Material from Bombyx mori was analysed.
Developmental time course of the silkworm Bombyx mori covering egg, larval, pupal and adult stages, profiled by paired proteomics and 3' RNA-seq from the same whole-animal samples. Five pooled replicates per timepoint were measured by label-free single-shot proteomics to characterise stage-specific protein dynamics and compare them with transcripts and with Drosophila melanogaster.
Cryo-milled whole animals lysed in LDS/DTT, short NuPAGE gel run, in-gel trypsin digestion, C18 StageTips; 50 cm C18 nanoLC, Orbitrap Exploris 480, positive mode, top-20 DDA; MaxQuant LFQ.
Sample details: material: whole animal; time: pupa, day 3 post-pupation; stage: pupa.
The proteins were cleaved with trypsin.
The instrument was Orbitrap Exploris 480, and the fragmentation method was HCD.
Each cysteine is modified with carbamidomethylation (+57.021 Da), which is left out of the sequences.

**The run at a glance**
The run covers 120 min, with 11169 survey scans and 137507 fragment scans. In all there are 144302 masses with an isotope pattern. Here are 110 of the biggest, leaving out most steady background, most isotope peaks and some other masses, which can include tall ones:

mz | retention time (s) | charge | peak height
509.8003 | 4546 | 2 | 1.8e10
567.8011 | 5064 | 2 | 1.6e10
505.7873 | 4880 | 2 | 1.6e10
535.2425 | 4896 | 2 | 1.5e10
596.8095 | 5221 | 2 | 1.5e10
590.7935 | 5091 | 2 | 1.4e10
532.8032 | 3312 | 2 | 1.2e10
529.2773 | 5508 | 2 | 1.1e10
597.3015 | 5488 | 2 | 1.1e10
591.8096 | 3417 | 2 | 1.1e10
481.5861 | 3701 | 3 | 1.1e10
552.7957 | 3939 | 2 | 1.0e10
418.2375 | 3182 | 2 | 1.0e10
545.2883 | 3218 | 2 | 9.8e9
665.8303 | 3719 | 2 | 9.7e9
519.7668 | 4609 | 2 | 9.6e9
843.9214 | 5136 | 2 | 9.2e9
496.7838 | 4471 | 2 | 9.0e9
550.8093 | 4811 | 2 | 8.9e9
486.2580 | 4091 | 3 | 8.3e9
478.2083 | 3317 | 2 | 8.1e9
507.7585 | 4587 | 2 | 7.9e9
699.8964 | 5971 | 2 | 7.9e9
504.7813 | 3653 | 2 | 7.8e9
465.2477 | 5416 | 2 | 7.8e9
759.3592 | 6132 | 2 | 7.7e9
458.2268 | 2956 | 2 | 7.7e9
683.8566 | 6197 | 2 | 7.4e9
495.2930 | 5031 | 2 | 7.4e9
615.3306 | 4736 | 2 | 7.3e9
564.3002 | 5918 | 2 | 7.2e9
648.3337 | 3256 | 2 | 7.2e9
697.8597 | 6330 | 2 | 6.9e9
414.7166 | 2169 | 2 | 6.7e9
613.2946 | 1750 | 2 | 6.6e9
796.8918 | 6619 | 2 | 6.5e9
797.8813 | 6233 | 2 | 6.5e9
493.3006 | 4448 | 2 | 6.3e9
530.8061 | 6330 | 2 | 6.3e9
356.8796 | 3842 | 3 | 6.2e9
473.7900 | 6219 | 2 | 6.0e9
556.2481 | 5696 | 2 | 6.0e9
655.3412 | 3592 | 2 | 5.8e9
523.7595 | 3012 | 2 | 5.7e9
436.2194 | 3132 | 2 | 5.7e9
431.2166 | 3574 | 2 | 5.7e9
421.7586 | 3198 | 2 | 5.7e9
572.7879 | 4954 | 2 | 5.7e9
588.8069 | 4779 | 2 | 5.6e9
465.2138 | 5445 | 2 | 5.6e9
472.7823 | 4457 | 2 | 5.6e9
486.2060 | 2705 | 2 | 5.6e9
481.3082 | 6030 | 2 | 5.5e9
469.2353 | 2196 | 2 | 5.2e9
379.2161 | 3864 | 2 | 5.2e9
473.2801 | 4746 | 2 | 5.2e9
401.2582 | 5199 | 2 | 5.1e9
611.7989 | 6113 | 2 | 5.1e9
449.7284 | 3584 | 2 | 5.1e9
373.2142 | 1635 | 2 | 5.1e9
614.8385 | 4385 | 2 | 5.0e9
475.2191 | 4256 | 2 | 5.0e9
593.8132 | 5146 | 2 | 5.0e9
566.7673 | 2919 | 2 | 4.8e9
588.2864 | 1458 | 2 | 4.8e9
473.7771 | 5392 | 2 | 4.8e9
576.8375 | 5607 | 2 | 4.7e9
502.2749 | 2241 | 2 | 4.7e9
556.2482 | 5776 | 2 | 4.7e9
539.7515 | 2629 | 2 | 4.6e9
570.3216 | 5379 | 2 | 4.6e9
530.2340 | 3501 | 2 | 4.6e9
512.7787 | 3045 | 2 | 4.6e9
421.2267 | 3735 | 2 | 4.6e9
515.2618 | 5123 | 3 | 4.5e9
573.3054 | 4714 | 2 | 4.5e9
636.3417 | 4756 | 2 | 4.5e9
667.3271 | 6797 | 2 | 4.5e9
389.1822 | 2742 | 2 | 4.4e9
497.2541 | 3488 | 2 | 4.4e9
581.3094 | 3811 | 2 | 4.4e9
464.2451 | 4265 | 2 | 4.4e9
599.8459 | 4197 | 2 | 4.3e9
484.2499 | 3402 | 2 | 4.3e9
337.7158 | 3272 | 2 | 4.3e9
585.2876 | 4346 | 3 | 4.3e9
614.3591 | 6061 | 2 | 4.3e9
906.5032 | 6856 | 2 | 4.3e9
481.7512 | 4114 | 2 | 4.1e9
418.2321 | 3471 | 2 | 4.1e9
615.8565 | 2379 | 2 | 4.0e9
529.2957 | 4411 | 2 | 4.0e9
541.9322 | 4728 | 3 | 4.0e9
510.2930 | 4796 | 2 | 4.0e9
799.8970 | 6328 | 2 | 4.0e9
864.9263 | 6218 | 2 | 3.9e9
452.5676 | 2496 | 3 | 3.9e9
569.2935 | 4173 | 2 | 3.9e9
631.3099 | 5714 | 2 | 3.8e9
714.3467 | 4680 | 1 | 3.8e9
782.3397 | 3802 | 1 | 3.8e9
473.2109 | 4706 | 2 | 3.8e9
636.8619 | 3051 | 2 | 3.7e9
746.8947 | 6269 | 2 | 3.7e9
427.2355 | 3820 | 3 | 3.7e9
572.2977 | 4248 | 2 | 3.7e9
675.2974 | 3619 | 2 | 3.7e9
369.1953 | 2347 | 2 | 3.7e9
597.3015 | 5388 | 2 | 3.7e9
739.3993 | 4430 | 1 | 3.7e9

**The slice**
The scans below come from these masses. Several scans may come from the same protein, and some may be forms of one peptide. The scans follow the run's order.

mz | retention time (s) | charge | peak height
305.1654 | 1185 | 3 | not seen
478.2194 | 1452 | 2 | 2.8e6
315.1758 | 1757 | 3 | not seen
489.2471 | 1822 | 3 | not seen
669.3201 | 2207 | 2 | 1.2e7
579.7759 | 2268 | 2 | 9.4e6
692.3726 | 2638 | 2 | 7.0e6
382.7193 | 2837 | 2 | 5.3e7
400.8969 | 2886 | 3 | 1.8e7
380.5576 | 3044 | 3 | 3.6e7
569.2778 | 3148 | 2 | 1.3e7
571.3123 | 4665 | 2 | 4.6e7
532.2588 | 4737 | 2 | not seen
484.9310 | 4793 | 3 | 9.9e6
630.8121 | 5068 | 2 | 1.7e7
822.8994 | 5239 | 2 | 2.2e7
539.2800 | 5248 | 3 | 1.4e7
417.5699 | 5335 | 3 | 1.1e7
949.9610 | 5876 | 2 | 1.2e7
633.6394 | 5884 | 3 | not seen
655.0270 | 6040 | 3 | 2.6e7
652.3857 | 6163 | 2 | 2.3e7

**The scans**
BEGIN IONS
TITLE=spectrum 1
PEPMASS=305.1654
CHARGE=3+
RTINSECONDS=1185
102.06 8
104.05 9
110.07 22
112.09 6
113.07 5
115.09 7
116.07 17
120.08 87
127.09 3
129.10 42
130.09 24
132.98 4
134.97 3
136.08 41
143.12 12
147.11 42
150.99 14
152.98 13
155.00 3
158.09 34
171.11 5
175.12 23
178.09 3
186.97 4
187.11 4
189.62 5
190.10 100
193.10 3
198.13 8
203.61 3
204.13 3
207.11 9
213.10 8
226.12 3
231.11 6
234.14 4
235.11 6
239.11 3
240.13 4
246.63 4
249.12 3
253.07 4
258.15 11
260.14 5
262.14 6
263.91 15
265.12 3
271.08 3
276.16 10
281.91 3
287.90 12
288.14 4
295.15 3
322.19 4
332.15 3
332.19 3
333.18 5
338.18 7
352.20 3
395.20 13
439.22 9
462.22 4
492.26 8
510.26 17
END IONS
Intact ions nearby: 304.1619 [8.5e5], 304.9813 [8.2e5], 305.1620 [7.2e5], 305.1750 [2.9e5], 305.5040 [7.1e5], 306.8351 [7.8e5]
Assignments: no assignments
Hits: not identified

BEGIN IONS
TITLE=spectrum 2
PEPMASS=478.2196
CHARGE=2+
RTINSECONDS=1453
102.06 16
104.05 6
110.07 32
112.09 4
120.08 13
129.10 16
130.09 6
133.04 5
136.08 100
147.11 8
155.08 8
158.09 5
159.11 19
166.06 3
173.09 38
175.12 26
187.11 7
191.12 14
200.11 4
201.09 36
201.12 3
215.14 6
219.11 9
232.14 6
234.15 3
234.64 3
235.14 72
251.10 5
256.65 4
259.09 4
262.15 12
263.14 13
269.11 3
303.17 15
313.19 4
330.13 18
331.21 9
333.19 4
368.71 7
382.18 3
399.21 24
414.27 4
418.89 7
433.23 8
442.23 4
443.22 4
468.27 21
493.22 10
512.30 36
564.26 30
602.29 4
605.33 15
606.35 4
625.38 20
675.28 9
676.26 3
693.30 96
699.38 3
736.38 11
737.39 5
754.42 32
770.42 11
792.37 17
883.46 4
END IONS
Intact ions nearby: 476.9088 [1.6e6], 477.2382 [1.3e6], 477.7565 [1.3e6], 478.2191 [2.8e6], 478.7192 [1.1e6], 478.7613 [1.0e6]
Assignments: 175.12 y_1; 333.19 y_3; 493.22 y_4; 564.26 y_5; 693.30 y_6; 792.37 y_7; 263.14 b_2; 158.09 y_1-NH3; 675.28 y_6-H2O; 235.14 a_2; 173.09 int EA-CO; 201.09 int EA; 102.06 Imm-E; 112.09 Imm-R-NH3; 133.04 Imm-C(cam); 136.08 Imm-Y
Hits:
1. YVEACSAR: 0.99

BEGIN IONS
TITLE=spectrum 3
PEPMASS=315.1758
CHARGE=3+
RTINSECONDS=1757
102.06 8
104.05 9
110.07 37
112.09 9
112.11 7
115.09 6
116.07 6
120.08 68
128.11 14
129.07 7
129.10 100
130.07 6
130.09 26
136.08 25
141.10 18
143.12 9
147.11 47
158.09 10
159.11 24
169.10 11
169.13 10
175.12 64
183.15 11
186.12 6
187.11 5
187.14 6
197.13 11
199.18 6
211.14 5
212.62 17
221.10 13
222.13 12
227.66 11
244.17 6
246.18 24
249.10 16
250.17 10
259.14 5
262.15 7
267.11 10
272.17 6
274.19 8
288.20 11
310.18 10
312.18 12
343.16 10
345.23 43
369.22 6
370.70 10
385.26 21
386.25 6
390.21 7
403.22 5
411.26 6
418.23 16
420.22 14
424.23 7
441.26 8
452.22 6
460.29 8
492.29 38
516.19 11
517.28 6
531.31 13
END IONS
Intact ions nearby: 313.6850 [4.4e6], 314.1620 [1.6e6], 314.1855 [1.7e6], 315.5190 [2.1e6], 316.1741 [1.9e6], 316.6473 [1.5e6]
Assignments: 175.12 y_1; 288.20 y_2; 345.23 y_3; 492.29 y_4; 186.12 b_2; 452.22 b_4; 158.09 y_1-NH3; 370.70 y_6-H2O 2+; 169.10 b_2-NH3; 424.23 a_4; 102.06 Imm-E; 110.07 Imm-H; 112.09 Imm-R-NH3; 120.08 Imm-F
Hits:
1. GKEHFGLR: 0.99

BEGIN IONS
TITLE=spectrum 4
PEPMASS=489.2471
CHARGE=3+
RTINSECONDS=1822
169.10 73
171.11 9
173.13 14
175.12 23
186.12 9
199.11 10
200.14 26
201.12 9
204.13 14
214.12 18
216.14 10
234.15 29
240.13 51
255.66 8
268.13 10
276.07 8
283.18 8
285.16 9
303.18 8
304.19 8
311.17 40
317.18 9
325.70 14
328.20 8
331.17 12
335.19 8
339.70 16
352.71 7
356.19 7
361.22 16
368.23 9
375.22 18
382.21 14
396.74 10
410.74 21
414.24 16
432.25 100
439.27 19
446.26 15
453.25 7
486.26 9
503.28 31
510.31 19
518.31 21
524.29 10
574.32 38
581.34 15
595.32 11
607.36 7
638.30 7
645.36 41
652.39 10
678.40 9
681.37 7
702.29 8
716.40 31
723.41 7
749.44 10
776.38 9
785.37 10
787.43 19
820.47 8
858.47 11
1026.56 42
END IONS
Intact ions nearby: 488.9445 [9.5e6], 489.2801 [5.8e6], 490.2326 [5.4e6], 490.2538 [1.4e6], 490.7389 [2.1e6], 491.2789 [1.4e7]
Assignments: 518.31 y_5; 681.37 y_6; 486.26 b_4; 785.37 b_7; 240.13 b_2-H2O
Hits:
1. KEDLPSDYGGTRK: 0.90

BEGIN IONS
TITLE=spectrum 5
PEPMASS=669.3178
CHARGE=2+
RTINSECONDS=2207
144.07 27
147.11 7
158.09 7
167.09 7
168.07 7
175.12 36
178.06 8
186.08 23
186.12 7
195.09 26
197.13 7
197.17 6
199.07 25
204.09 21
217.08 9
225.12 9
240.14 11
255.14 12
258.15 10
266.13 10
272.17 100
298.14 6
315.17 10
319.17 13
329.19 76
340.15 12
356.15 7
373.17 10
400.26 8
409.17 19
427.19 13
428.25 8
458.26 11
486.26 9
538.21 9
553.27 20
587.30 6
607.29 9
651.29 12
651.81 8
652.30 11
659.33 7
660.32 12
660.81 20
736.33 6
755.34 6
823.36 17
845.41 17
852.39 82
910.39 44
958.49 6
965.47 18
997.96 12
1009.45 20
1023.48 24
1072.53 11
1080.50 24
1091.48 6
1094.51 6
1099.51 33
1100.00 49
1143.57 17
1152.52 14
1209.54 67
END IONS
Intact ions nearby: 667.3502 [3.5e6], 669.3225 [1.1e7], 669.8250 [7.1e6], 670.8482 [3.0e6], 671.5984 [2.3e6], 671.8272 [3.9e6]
Assignments: 175.12 y_1; 553.27 y_5; 755.34 y_7; 852.39 y_8; 965.47 y_9; 1080.50 y_10; 1209.54 y_11; 258.15 b_2; 373.17 b_3; 486.26 b_4; 158.09 y_1-NH3; 240.14 b_2-H2O; 356.15 b_3-NH3; 458.26 a_4; 660.32 p-H2O 2+; 660.81 p-NH3 2+
Hits:
1. KEDLPSDYGGTR: 0.90
Probable co-eluting peptide: GHANIWYSHPR/2 at m/z 669.33, with 195.09 b_2; 266.13 b_3; 272.17 y_2; 659.33 y_5; 845.41 y_6; 958.49 y_7; 1072.53 y_8; 1143.57 y_9

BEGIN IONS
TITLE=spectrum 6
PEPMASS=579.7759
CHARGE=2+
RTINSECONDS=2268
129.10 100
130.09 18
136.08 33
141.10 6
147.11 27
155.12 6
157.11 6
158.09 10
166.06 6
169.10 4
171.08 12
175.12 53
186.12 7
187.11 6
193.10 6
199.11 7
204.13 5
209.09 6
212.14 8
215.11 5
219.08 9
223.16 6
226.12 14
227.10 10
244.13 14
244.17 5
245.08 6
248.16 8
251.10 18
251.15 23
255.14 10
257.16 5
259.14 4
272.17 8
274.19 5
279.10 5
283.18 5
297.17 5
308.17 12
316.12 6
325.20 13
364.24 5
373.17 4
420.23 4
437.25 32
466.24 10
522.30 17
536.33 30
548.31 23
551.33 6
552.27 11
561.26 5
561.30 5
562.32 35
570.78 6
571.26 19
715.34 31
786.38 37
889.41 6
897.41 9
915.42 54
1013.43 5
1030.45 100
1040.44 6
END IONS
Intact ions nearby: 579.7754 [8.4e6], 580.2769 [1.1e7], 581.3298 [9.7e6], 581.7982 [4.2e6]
Assignments: 175.12 y_1; 274.19 y_2; 437.25 y_3; 715.34 y_5; 786.38 y_6; 915.42 y_7; 1030.45 y_8; 244.13 b_2; 373.17 b_3; 157.11 y_1-H2O; 158.09 y_1-NH3; 257.16 y_2-NH3; 420.23 y_3-NH3; 897.41 y_7-H2O; 226.12 b_2-H2O; 227.10 b_2-NH3; 571.26 p-NH3 2+; 245.08 int DE; 251.10 int YD-CO; 279.10 int YD; 316.12 int DEA; 136.08 Imm-Y
Hits:
1. KDEAYDYVR: 0.99

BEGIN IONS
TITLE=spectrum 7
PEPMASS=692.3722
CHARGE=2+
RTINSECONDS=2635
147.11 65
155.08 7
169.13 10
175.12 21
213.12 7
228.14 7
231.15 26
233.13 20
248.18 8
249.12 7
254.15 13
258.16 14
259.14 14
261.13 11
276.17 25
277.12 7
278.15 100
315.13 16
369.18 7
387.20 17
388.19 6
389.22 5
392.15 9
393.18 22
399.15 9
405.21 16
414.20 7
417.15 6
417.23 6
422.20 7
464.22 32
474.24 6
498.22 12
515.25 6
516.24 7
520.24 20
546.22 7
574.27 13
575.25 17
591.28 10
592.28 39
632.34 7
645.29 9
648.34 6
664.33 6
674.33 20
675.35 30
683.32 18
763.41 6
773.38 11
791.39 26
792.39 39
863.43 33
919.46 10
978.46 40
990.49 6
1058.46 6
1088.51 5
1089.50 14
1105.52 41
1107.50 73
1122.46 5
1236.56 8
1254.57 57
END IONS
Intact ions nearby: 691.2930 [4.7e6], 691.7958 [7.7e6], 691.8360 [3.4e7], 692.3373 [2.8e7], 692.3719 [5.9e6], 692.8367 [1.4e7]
Assignments: no assignments
Hits: none found
Several fragments fit a peptide of similar m/z: KFEDATVQADMK/2 at m/z 691.84, with 147.11 y_1; 276.17 b_2; 278.15 y_2; 393.18 y_3; 405.21 b_3; 464.22 y_4; 520.24 b_4; 591.28 b_5; 592.28 y_5; 791.39 b_7; 792.39 y_7; 863.43 y_8; 919.46 b_8; 978.46 y_9; 990.49 b_9; 1105.52 b_10; 1107.50 y_10; 1236.56 b_11; 1254.57 y_11

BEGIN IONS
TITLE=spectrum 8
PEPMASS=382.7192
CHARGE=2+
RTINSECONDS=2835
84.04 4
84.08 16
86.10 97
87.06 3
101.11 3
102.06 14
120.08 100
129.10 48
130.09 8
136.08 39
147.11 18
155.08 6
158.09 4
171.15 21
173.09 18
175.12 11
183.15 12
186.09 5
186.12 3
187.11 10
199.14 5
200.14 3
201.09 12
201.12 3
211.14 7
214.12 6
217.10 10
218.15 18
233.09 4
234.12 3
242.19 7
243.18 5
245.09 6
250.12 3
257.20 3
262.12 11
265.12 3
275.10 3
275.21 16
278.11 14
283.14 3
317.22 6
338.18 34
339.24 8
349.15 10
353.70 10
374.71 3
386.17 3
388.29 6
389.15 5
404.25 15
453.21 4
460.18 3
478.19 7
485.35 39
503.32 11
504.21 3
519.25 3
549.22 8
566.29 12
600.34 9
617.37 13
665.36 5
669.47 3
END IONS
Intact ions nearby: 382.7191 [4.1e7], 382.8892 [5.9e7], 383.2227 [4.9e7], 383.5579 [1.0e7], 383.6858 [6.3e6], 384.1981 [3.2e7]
Assignments: 147.11 y_1; 218.15 y_2; 317.22 y_3; 404.25 y_4; 503.32 y_5; 617.37 y_6; 262.12 b_2; 129.10 y_1-H2O; 130.09 y_1-NH3; 200.14 y_2-H2O; 201.12 y_2-NH3; 600.34 y_6-NH3; 245.09 b_2-NH3; 234.12 a_2; 84.08 Imm-K-NH3; 87.06 Imm-N; 101.11 Imm-K; 120.08 Imm-F
Hits:
1. FNVSVAK: 0.99
Probable co-eluting peptide: AEYNAIPLKK/3 at m/z 382.89, with 201.09 b_2; 275.21 y_2; 388.29 y_3; 478.19 b_4; 485.35 y_4; 669.47 y_6

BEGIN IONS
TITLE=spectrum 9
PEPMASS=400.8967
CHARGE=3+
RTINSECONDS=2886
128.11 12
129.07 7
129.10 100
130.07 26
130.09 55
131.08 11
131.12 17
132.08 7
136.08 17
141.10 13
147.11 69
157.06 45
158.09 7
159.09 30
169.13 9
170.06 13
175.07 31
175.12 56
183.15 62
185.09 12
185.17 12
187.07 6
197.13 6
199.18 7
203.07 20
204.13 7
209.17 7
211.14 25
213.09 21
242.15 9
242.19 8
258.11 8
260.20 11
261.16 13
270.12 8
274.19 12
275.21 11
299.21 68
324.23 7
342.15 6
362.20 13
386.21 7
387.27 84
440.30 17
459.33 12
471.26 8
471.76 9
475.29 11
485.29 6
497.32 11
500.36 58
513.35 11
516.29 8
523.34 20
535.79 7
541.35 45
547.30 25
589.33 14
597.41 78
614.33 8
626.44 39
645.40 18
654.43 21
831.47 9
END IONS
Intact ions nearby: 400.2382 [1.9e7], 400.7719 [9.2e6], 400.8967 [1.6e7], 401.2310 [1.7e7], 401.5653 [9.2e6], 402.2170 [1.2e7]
Assignments: 147.11 y_1; 275.21 y_2; 459.33 y_4; 645.40 y_6; 831.47 y_7; 242.15 b_2; 129.10 y_1-H2O; 130.09 y_1-NH3; 471.26 y_8-H2O 2+; 471.76 y_8-NH3 2+; 535.79 y_9-NH3 2+; 159.09 Imm-W
Hits:
1. LQQWGEALKK: 0.99

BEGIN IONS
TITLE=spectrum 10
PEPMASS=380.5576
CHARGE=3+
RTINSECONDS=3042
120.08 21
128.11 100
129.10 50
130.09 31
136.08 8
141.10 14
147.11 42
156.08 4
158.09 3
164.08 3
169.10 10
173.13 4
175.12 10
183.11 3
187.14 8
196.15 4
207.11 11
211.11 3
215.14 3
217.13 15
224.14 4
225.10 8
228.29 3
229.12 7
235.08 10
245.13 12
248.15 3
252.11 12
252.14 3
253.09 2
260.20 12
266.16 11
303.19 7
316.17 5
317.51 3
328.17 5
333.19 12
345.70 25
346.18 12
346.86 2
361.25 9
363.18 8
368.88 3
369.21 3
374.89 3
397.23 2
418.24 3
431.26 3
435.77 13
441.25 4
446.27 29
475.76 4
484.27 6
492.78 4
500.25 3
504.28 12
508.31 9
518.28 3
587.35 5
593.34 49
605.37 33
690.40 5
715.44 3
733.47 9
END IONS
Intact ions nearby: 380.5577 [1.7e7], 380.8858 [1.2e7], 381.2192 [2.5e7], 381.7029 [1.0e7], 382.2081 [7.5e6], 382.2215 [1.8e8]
Assignments: no assignments
Hits: unidentified

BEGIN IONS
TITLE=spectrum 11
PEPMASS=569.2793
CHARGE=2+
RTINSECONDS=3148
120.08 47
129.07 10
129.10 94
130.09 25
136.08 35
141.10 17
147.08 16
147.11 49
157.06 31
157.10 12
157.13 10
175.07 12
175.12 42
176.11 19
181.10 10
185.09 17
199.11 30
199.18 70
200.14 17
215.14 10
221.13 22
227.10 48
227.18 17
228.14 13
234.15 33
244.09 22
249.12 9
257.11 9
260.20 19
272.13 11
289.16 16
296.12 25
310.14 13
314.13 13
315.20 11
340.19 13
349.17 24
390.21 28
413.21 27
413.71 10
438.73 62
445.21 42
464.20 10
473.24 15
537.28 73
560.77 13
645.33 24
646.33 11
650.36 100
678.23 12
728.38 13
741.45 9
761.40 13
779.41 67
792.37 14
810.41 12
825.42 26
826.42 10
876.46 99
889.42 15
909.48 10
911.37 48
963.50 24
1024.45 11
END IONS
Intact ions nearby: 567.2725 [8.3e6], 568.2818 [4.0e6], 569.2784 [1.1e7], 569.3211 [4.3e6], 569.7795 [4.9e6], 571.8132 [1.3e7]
Assignments: 175.12 y_1; 289.16 y_2; 390.21 y_3; 537.28 y_4; 650.36 y_5; 779.41 y_6; 876.46 y_7; 438.73 y_7 2+; 963.50 y_8; 175.07 b_2; 761.40 y_6-H2O; 473.24 y_8-H2O 2+; 157.06 b_2-H2O; 244.09 b_3-H2O; 147.08 a_2; 560.77 p-NH3 2+; 157.10 int SP-CO; 185.09 int SP; 199.11 int PE-CO; 221.13 int FT-CO; 227.10 int PE; 249.12 int FT; 296.12 int SPE-H2O; 314.13 int SPE; 340.19 int PEL; 120.08 Imm-F
Hits:
1. SSSPELFTNR: 0.99

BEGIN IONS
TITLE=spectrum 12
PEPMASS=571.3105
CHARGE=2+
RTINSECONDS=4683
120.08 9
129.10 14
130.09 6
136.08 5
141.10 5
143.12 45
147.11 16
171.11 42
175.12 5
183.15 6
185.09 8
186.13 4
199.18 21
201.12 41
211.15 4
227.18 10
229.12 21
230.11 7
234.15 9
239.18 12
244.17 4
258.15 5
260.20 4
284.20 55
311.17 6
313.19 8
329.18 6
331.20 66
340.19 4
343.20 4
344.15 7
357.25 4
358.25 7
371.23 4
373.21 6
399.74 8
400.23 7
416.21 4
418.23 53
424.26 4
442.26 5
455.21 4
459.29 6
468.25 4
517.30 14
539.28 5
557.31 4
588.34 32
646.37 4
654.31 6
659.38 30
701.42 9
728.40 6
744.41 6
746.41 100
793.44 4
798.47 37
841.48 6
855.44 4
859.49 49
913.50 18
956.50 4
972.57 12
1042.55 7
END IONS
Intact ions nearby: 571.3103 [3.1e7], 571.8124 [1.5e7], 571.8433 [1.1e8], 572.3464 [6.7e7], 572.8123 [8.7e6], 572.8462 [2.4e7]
Assignments: 147.11 y_1; 260.20 y_2; 459.29 y_4; 588.34 y_5; 701.42 y_6; 798.47 y_7; 399.74 y_7 2+; 913.50 y_8; 1042.55 y_9; 229.12 b_2; 344.15 b_3; 129.10 y_1-H2O; 130.09 y_1-NH3; 442.26 y_4-NH3; 201.12 a_2; 313.19 int QAL; 340.19 int PLE; 455.21 int EDPL; 468.25 int PLEQ; 539.28 int PLEQA
Hits:
1. VEDPLEQALK: 0.99

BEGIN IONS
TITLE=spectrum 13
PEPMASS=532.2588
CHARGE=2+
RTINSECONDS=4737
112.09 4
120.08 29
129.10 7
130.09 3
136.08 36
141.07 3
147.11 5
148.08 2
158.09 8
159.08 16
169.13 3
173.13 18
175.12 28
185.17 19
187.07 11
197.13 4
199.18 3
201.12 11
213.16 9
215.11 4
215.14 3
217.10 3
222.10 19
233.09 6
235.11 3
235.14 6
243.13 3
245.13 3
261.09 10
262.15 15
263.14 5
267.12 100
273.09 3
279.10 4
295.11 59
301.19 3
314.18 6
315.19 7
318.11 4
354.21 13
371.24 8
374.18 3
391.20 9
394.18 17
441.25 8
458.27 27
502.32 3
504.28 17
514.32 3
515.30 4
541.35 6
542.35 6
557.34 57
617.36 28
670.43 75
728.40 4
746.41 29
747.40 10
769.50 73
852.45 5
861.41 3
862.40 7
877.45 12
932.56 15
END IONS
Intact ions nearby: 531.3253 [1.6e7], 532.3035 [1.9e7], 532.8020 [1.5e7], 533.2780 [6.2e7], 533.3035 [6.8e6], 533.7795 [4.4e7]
Assignments: 175.12 y_1; 262.15 y_2; 391.20 y_3; 504.28 y_4; 617.36 y_5; 746.41 y_6; 877.45 y_7; 187.07 b_2; 318.11 b_3; 158.09 y_1-NH3; 245.13 y_2-NH3; 728.40 y_6-H2O; 159.08 a_2; 112.09 Imm-R-NH3
Hits:
1. DAMELLESR: 0.99

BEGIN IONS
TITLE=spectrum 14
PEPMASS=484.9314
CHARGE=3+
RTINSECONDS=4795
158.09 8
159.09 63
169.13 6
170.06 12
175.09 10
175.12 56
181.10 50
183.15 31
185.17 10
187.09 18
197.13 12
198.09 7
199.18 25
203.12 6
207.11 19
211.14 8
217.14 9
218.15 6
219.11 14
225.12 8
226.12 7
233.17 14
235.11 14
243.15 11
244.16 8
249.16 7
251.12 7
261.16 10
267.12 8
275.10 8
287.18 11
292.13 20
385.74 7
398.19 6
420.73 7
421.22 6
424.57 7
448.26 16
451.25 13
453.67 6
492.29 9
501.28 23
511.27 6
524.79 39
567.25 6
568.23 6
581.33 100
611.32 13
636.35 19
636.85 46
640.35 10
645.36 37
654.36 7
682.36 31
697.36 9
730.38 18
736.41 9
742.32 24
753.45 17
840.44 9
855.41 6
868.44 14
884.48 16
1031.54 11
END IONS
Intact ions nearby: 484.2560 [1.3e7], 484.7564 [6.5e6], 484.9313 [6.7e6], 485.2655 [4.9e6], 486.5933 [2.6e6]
Assignments: 175.12 y_1; 501.28 y_4; 385.74 y_6 2+; 451.25 y_7 2+; 524.79 y_8 2+; 581.33 y_9 2+; 645.36 y_10 2+; 292.13 b_2; 158.09 y_1-NH3; 640.35 y_5-NH3; 753.45 y_6-NH3; 884.48 y_7-NH3; 636.85 y_10-NH3 2+; 275.10 b_2-NH3; 1031.54 b_8-H2O; 233.17 int LF-CO; 261.16 int LF
Hits:
1. YQLFMLRPTQR: 0.99

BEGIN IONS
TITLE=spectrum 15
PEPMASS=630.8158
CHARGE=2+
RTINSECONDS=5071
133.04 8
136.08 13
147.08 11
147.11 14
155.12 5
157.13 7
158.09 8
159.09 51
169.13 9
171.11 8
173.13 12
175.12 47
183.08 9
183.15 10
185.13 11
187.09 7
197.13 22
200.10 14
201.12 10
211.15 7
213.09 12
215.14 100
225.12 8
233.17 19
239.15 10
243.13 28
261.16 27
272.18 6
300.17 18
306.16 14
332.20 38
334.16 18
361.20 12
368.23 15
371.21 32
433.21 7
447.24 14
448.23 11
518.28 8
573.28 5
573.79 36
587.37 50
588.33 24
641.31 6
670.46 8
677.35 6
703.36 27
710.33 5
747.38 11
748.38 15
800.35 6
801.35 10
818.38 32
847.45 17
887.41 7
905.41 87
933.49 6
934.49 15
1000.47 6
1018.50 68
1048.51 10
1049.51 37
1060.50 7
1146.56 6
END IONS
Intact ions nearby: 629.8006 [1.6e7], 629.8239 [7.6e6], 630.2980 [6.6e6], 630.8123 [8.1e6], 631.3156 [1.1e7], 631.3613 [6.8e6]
Assignments: 175.12 y_1; 361.20 y_2; 588.33 y_4; 703.36 y_5; 818.38 y_6; 905.41 y_7; 1018.50 y_8; 243.13 b_2; 158.09 y_1-NH3; 887.41 y_7-H2O; 225.12 b_2-H2O; 215.14 a_2; 173.13 int LS-CO; 201.12 int LS; 272.18 int LW-CO; 300.17 int LW; 159.09 Imm-W
Hits:
1. EILSDDNLWR: 0.99

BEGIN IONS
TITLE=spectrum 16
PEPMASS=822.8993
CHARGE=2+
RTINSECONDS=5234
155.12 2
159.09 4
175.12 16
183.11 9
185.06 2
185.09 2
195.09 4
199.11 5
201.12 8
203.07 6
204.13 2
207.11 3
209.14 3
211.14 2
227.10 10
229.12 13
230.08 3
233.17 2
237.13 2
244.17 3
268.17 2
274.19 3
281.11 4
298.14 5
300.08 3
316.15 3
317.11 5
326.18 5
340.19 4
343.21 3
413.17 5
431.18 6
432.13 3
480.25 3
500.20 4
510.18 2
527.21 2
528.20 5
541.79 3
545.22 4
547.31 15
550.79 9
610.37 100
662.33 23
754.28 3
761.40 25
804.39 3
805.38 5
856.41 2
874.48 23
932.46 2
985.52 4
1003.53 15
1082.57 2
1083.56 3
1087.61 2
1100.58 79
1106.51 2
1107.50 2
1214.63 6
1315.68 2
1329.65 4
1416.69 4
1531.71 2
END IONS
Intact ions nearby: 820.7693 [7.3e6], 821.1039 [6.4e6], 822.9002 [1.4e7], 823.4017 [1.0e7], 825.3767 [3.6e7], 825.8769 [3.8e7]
Assignments: 175.12 y_1; 274.19 y_2; 547.31 y_4; 662.33 y_5; 761.40 y_6; 874.48 y_7; 1003.53 y_8; 1100.58 y_9; 550.79 y_9 2+; 1214.63 y_10; 1329.65 y_11; 1416.69 y_12; 1531.71 y_13; 229.12 b_2; 316.15 b_3; 431.18 b_4; 545.22 b_5; 985.52 y_8-H2O; 1082.57 y_9-H2O; 1083.56 y_9-NH3; 541.79 y_9-H2O 2+; 298.14 b_3-H2O; 413.17 b_4-H2O; 527.21 b_5-H2O; 528.20 b_5-NH3; 201.12 a_2; 185.06 int DS-H2O; 199.11 int PE-CO; 203.07 int DS; 227.10 int PE; 230.08 int DN; 317.11 int SDN; 340.19 int PEL
Hits:
1. LDSDNPELVDCLVR: 0.99

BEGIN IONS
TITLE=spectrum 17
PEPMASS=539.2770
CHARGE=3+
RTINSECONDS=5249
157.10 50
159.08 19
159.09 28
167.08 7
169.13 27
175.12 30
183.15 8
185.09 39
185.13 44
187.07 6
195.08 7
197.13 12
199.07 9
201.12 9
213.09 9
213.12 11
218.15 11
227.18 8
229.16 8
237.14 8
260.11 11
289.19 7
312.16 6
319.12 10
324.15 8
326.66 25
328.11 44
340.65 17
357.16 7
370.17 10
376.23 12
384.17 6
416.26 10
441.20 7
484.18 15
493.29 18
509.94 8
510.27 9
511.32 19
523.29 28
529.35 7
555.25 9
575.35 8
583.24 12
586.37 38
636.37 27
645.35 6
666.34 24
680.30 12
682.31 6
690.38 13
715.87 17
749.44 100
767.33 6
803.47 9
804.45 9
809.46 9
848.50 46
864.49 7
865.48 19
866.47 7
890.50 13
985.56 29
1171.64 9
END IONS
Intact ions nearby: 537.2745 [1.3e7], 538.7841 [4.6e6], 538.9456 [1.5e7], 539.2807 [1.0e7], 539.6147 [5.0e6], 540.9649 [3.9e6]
Assignments: 175.12 y_1; 416.26 y_3; 529.35 y_4; 586.37 y_5; 749.44 y_6; 848.50 y_7; 985.56 y_8; 493.29 y_8 2+; 1171.64 y_9; 666.34 y_10 2+; 715.87 y_11 2+; 509.94 y_12 3+; 185.09 b_2; 767.33 b_6; 384.17 b_6 2+; 167.08 b_2-H2O; 157.10 a_2; 169.13 int PV-CO; 197.13 int PV; 227.18 int LL; 237.14 int HV; 260.11 int VC; 324.15 int WH; 357.16 int PVC; 484.18 int CWH; 583.24 int VCWH; 680.30 int PVCWH; 159.09 Imm-W; 510.27 y_12 3+ M+1
Hits:
1. SPVCWHVYGLLQR selected as M+1: 0.90

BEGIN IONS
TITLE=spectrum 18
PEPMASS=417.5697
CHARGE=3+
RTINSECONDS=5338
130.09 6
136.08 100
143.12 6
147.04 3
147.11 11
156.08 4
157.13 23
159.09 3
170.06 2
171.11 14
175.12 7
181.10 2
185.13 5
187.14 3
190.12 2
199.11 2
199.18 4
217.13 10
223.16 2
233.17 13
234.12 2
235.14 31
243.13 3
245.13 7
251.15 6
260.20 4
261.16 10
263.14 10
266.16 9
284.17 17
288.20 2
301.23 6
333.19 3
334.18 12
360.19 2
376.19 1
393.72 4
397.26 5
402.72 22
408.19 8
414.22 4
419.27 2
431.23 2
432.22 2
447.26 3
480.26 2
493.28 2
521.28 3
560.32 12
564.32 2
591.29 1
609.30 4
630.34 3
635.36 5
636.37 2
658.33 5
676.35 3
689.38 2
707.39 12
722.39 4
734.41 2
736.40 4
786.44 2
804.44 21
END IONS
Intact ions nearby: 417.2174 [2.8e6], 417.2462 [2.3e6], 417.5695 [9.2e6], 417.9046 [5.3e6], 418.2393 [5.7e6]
Assignments: 147.11 y_1; 284.17 y_2; 397.26 y_3; 560.32 y_4; 707.39 y_5; 804.44 y_6; 402.72 y_6 2+; 263.14 b_2; 334.18 b_3; 447.26 b_4; 130.09 y_1-NH3; 266.16 y_2-H2O; 245.13 b_2-H2O; 235.14 a_2; 419.27 a_4; 143.12 int VA-CO; 157.13 int AL-CO; 171.11 int VA; 185.13 int AL; 223.16 int LH-CO; 251.15 int LH; 408.19 int PFY; 414.22 int YLH; 521.28 int LPFY; 658.33 int PFYLH; 136.08 Imm-Y
Hits:
1. YVALPFYLHK: 0.99

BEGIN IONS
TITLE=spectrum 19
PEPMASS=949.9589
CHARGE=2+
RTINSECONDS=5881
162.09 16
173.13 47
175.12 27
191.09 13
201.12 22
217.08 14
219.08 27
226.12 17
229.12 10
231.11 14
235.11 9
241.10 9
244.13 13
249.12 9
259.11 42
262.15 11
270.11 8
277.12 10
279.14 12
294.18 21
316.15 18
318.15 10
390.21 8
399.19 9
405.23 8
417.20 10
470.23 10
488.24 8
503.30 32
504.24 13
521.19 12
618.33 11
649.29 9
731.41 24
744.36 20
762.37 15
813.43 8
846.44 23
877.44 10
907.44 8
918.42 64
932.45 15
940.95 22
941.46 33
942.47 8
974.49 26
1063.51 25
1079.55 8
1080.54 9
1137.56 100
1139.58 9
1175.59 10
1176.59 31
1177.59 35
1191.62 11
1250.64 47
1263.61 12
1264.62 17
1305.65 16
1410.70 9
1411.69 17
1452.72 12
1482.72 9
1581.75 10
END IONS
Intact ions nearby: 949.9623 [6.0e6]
Relative to scan 13, the neutral mass is about 835.40 Da heavier. Recurring here: that scan's y_1, y_2 and y_7.
Assignments: 175.12 y_1; 262.15 y_2; 877.44 y_7; 1063.51 y_9; 1191.62 y_10; 1305.65 y_11; 1452.72 y_12; 1581.75 y_13; 219.08 b_2; 318.15 b_3; 191.09 a_2; 940.95 p-H2O 2+; 941.46 p-H2O 2+ M+1
Hits:
1. SMVEFNKDAMELLESR: 0.99

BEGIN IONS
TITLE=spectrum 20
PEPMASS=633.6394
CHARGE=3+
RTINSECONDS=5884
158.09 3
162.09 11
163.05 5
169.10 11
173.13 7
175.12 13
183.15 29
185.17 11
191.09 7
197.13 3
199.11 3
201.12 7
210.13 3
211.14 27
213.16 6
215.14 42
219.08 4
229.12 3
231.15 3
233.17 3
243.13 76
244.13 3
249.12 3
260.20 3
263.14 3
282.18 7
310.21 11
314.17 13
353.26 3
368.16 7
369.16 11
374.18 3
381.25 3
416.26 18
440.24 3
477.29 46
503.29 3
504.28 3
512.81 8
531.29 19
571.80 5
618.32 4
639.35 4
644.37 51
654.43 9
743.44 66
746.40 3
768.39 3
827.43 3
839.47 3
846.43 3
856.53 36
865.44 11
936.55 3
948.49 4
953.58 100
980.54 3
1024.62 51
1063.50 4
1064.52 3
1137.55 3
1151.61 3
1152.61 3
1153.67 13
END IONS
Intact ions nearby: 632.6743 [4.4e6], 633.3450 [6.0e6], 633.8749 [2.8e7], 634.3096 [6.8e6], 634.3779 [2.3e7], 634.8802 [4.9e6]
The same neutral mass as scan 19, in a different charge state and at about the same time. The peaks in common include scan 19's b_2, y_1 and y_9.
Assignments: 175.12 y_1; 504.28 y_4; 746.40 y_6; 948.49 y_8; 1063.50 y_9; 219.08 b_2; 158.09 y_1-NH3; 191.09 a_2
Hits:
1. SMVEFNKDAMELLESR: 0.90
Probable co-eluting peptide: IEAPLVLDQLR/2 at m/z 633.88, with 243.13 b_2; 314.17 b_3; 416.26 y_3; 531.29 y_4; 644.37 y_5; 743.44 y_6; 856.53 y_7; 953.58 y_8; 1024.62 y_9; 1153.67 y_10

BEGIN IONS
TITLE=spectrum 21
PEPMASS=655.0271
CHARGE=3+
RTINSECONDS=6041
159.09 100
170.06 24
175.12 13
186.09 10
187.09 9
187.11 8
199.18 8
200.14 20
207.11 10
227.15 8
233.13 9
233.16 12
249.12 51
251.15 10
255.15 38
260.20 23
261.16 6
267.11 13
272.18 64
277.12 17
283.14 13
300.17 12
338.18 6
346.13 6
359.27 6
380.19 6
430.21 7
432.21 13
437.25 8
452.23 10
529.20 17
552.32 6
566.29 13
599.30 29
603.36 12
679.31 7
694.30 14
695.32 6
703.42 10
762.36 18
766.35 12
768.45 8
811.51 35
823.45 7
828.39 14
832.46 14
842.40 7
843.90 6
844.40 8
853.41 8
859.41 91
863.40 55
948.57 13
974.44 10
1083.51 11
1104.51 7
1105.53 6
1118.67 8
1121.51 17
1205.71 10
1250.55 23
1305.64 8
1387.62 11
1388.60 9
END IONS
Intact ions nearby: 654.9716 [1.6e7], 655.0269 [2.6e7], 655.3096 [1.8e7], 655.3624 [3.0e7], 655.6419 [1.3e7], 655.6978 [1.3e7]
Assignments: 260.20 y_2; 359.27 y_3; 811.51 y_8; 948.57 y_9; 1118.67 y_11; 1205.71 y_12; 603.36 y_12 2+; 703.42 y_14 2+; 832.46 y_16 2+; 300.17 b_2; 823.45 y_16-H2O 2+; 272.18 a_2; 552.32 int PNVAAV; 159.09 Imm-W
Hits:
1. WLEESLSGLHPNVAAVLK: 0.90
Probable co-eluting peptide: FESVIHEFDPYFNYR/3 at m/z 654.98, with 175.12 y_1; 277.12 b_2; 338.18 y_2; 452.23 y_3; 599.30 y_4; 762.36 y_5; 859.41 y_6; 974.44 y_7; 1104.51 b_9; 1121.51 y_8; 1250.55 y_9; 1387.62 y_10

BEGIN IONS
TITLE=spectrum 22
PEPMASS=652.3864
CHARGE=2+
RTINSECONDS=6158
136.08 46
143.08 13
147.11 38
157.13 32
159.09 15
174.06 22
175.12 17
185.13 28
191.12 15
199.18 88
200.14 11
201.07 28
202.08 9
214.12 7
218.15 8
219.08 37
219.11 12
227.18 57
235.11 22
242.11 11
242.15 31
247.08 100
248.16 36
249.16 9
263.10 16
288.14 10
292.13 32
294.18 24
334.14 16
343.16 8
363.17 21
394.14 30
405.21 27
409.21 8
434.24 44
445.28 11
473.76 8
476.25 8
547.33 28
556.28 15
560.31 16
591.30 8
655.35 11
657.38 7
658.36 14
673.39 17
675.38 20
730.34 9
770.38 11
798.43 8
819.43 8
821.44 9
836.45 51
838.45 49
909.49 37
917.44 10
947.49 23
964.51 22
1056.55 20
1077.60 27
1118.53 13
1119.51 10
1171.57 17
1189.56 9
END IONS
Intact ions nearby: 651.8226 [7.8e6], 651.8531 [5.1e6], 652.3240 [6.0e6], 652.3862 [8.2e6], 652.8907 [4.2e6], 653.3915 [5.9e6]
Assignments: 147.11 y_1; 218.15 y_2; 445.28 y_4; 560.31 y_5; 673.39 y_6; 836.45 y_7; 964.51 y_8; 1077.60 y_9; 227.18 b_2; 200.14 y_2-H2O; 819.43 y_7-NH3; 947.49 y_8-NH3; 473.76 y_8-H2O 2+; 199.18 a_2; 343.16 int IDN; 405.21 int IQY; 136.08 Imm-Y
Hits:
1. LIIQYIDNLAK: 0.99

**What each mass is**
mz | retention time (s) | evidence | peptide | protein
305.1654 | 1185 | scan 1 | unknown | -
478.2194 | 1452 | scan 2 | YVEACSAR | N-alpha-acetyltransferase 15, NatA auxiliary subunit (A0A8R1WJQ2)
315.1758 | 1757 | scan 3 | GKEHFGLR | Platelet-derived growth factor (PDGF) family profile domain-containing protein (A0A8R2ASF8)
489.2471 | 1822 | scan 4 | KEDLPSDYGGTRK | CRAL-TRIO domain-containing protein (A0A8R2AJK6)
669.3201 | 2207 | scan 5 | KEDLPSDYGGTR | CRAL-TRIO domain-containing protein (A0A8R2AJK6)
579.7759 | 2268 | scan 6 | KDEAYDYVR | N-alpha-acetyltransferase 15, NatA auxiliary subunit (A0A8R1WJQ2)
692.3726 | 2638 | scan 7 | unknown | -
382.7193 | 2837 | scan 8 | FNVSVAK | CRAL-TRIO domain-containing protein (A0A8R2AJK6)
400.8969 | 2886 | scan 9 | LQQWGEALKK | N-alpha-acetyltransferase 15, NatA auxiliary subunit (A0A8R1WJQ2)
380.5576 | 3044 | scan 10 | unknown | -
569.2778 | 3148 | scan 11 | SSSPELFTNR | CRAL-TRIO domain-containing protein (A0A8R2AJK6)
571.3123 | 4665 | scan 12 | VEDPLEQALK | N-alpha-acetyltransferase 15, NatA auxiliary subunit (A0A8R1WJQ2)
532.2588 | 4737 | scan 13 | DAMELLESR | CRAL-TRIO domain-containing protein (A0A8R2AJK6)
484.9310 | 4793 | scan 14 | YQLFMLRPTQR | N-alpha-acetyltransferase 15, NatA auxiliary subunit (A0A8R1WJQ2)
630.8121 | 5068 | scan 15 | EILSDDNLWR | CRAL-TRIO domain-containing protein (A0A8R2AJK6)
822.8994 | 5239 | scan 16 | LDSDNPELVDCLVR | N-alpha-acetyltransferase 15, NatA auxiliary subunit (A0A8R1WJQ2)
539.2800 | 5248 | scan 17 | SPVCWHVYGLLQR selected as M+1 | N-alpha-acetyltransferase 15, NatA auxiliary subunit (A0A8R1WJQ2)
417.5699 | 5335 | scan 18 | YVALPFYLHK | Platelet-derived growth factor (PDGF) family profile domain-containing protein (A0A8R2ASF8)
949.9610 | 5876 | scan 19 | SMVEFNKDAMELLESR | CRAL-TRIO domain-containing protein (A0A8R2AJK6)
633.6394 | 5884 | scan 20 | SMVEFNKDAMELLESR | CRAL-TRIO domain-containing protein (A0A8R2AJK6)
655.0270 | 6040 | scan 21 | WLEESLSGLHPNVAAVLK | N-alpha-acetyltransferase 15, NatA auxiliary subunit (A0A8R1WJQ2)
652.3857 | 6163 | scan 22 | LIIQYIDNLAK | N-alpha-acetyltransferase 15, NatA auxiliary subunit (A0A8R1WJQ2)

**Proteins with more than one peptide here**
- Scans 2, 6, 9, 12, 14, 16, 17, 21 and 22: 9 peptides of N-alpha-acetyltransferase 15, NatA auxiliary subunit (A0A8R1WJQ2). These scans cover residues 63-71, 80-92, 139-149, 345-355, 498-507, 651-660, 702-715, 719-736 and 822-829 of its 864 residues.
- Scans 3 and 18: 2 peptides of Platelet-derived growth factor (PDGF) family profile domain-containing protein (A0A8R2ASF8). These scans cover residues 286-295 and 408-415 of its 465 residues.
- Scans 4, 5, 8, 11, 13, 15, 19 and 20: 7 peptides of CRAL-TRIO domain-containing protein (A0A8R2AJK6). These scans cover residues 60-69, 153-159, 220-248 and 250-259 of its 283 residues.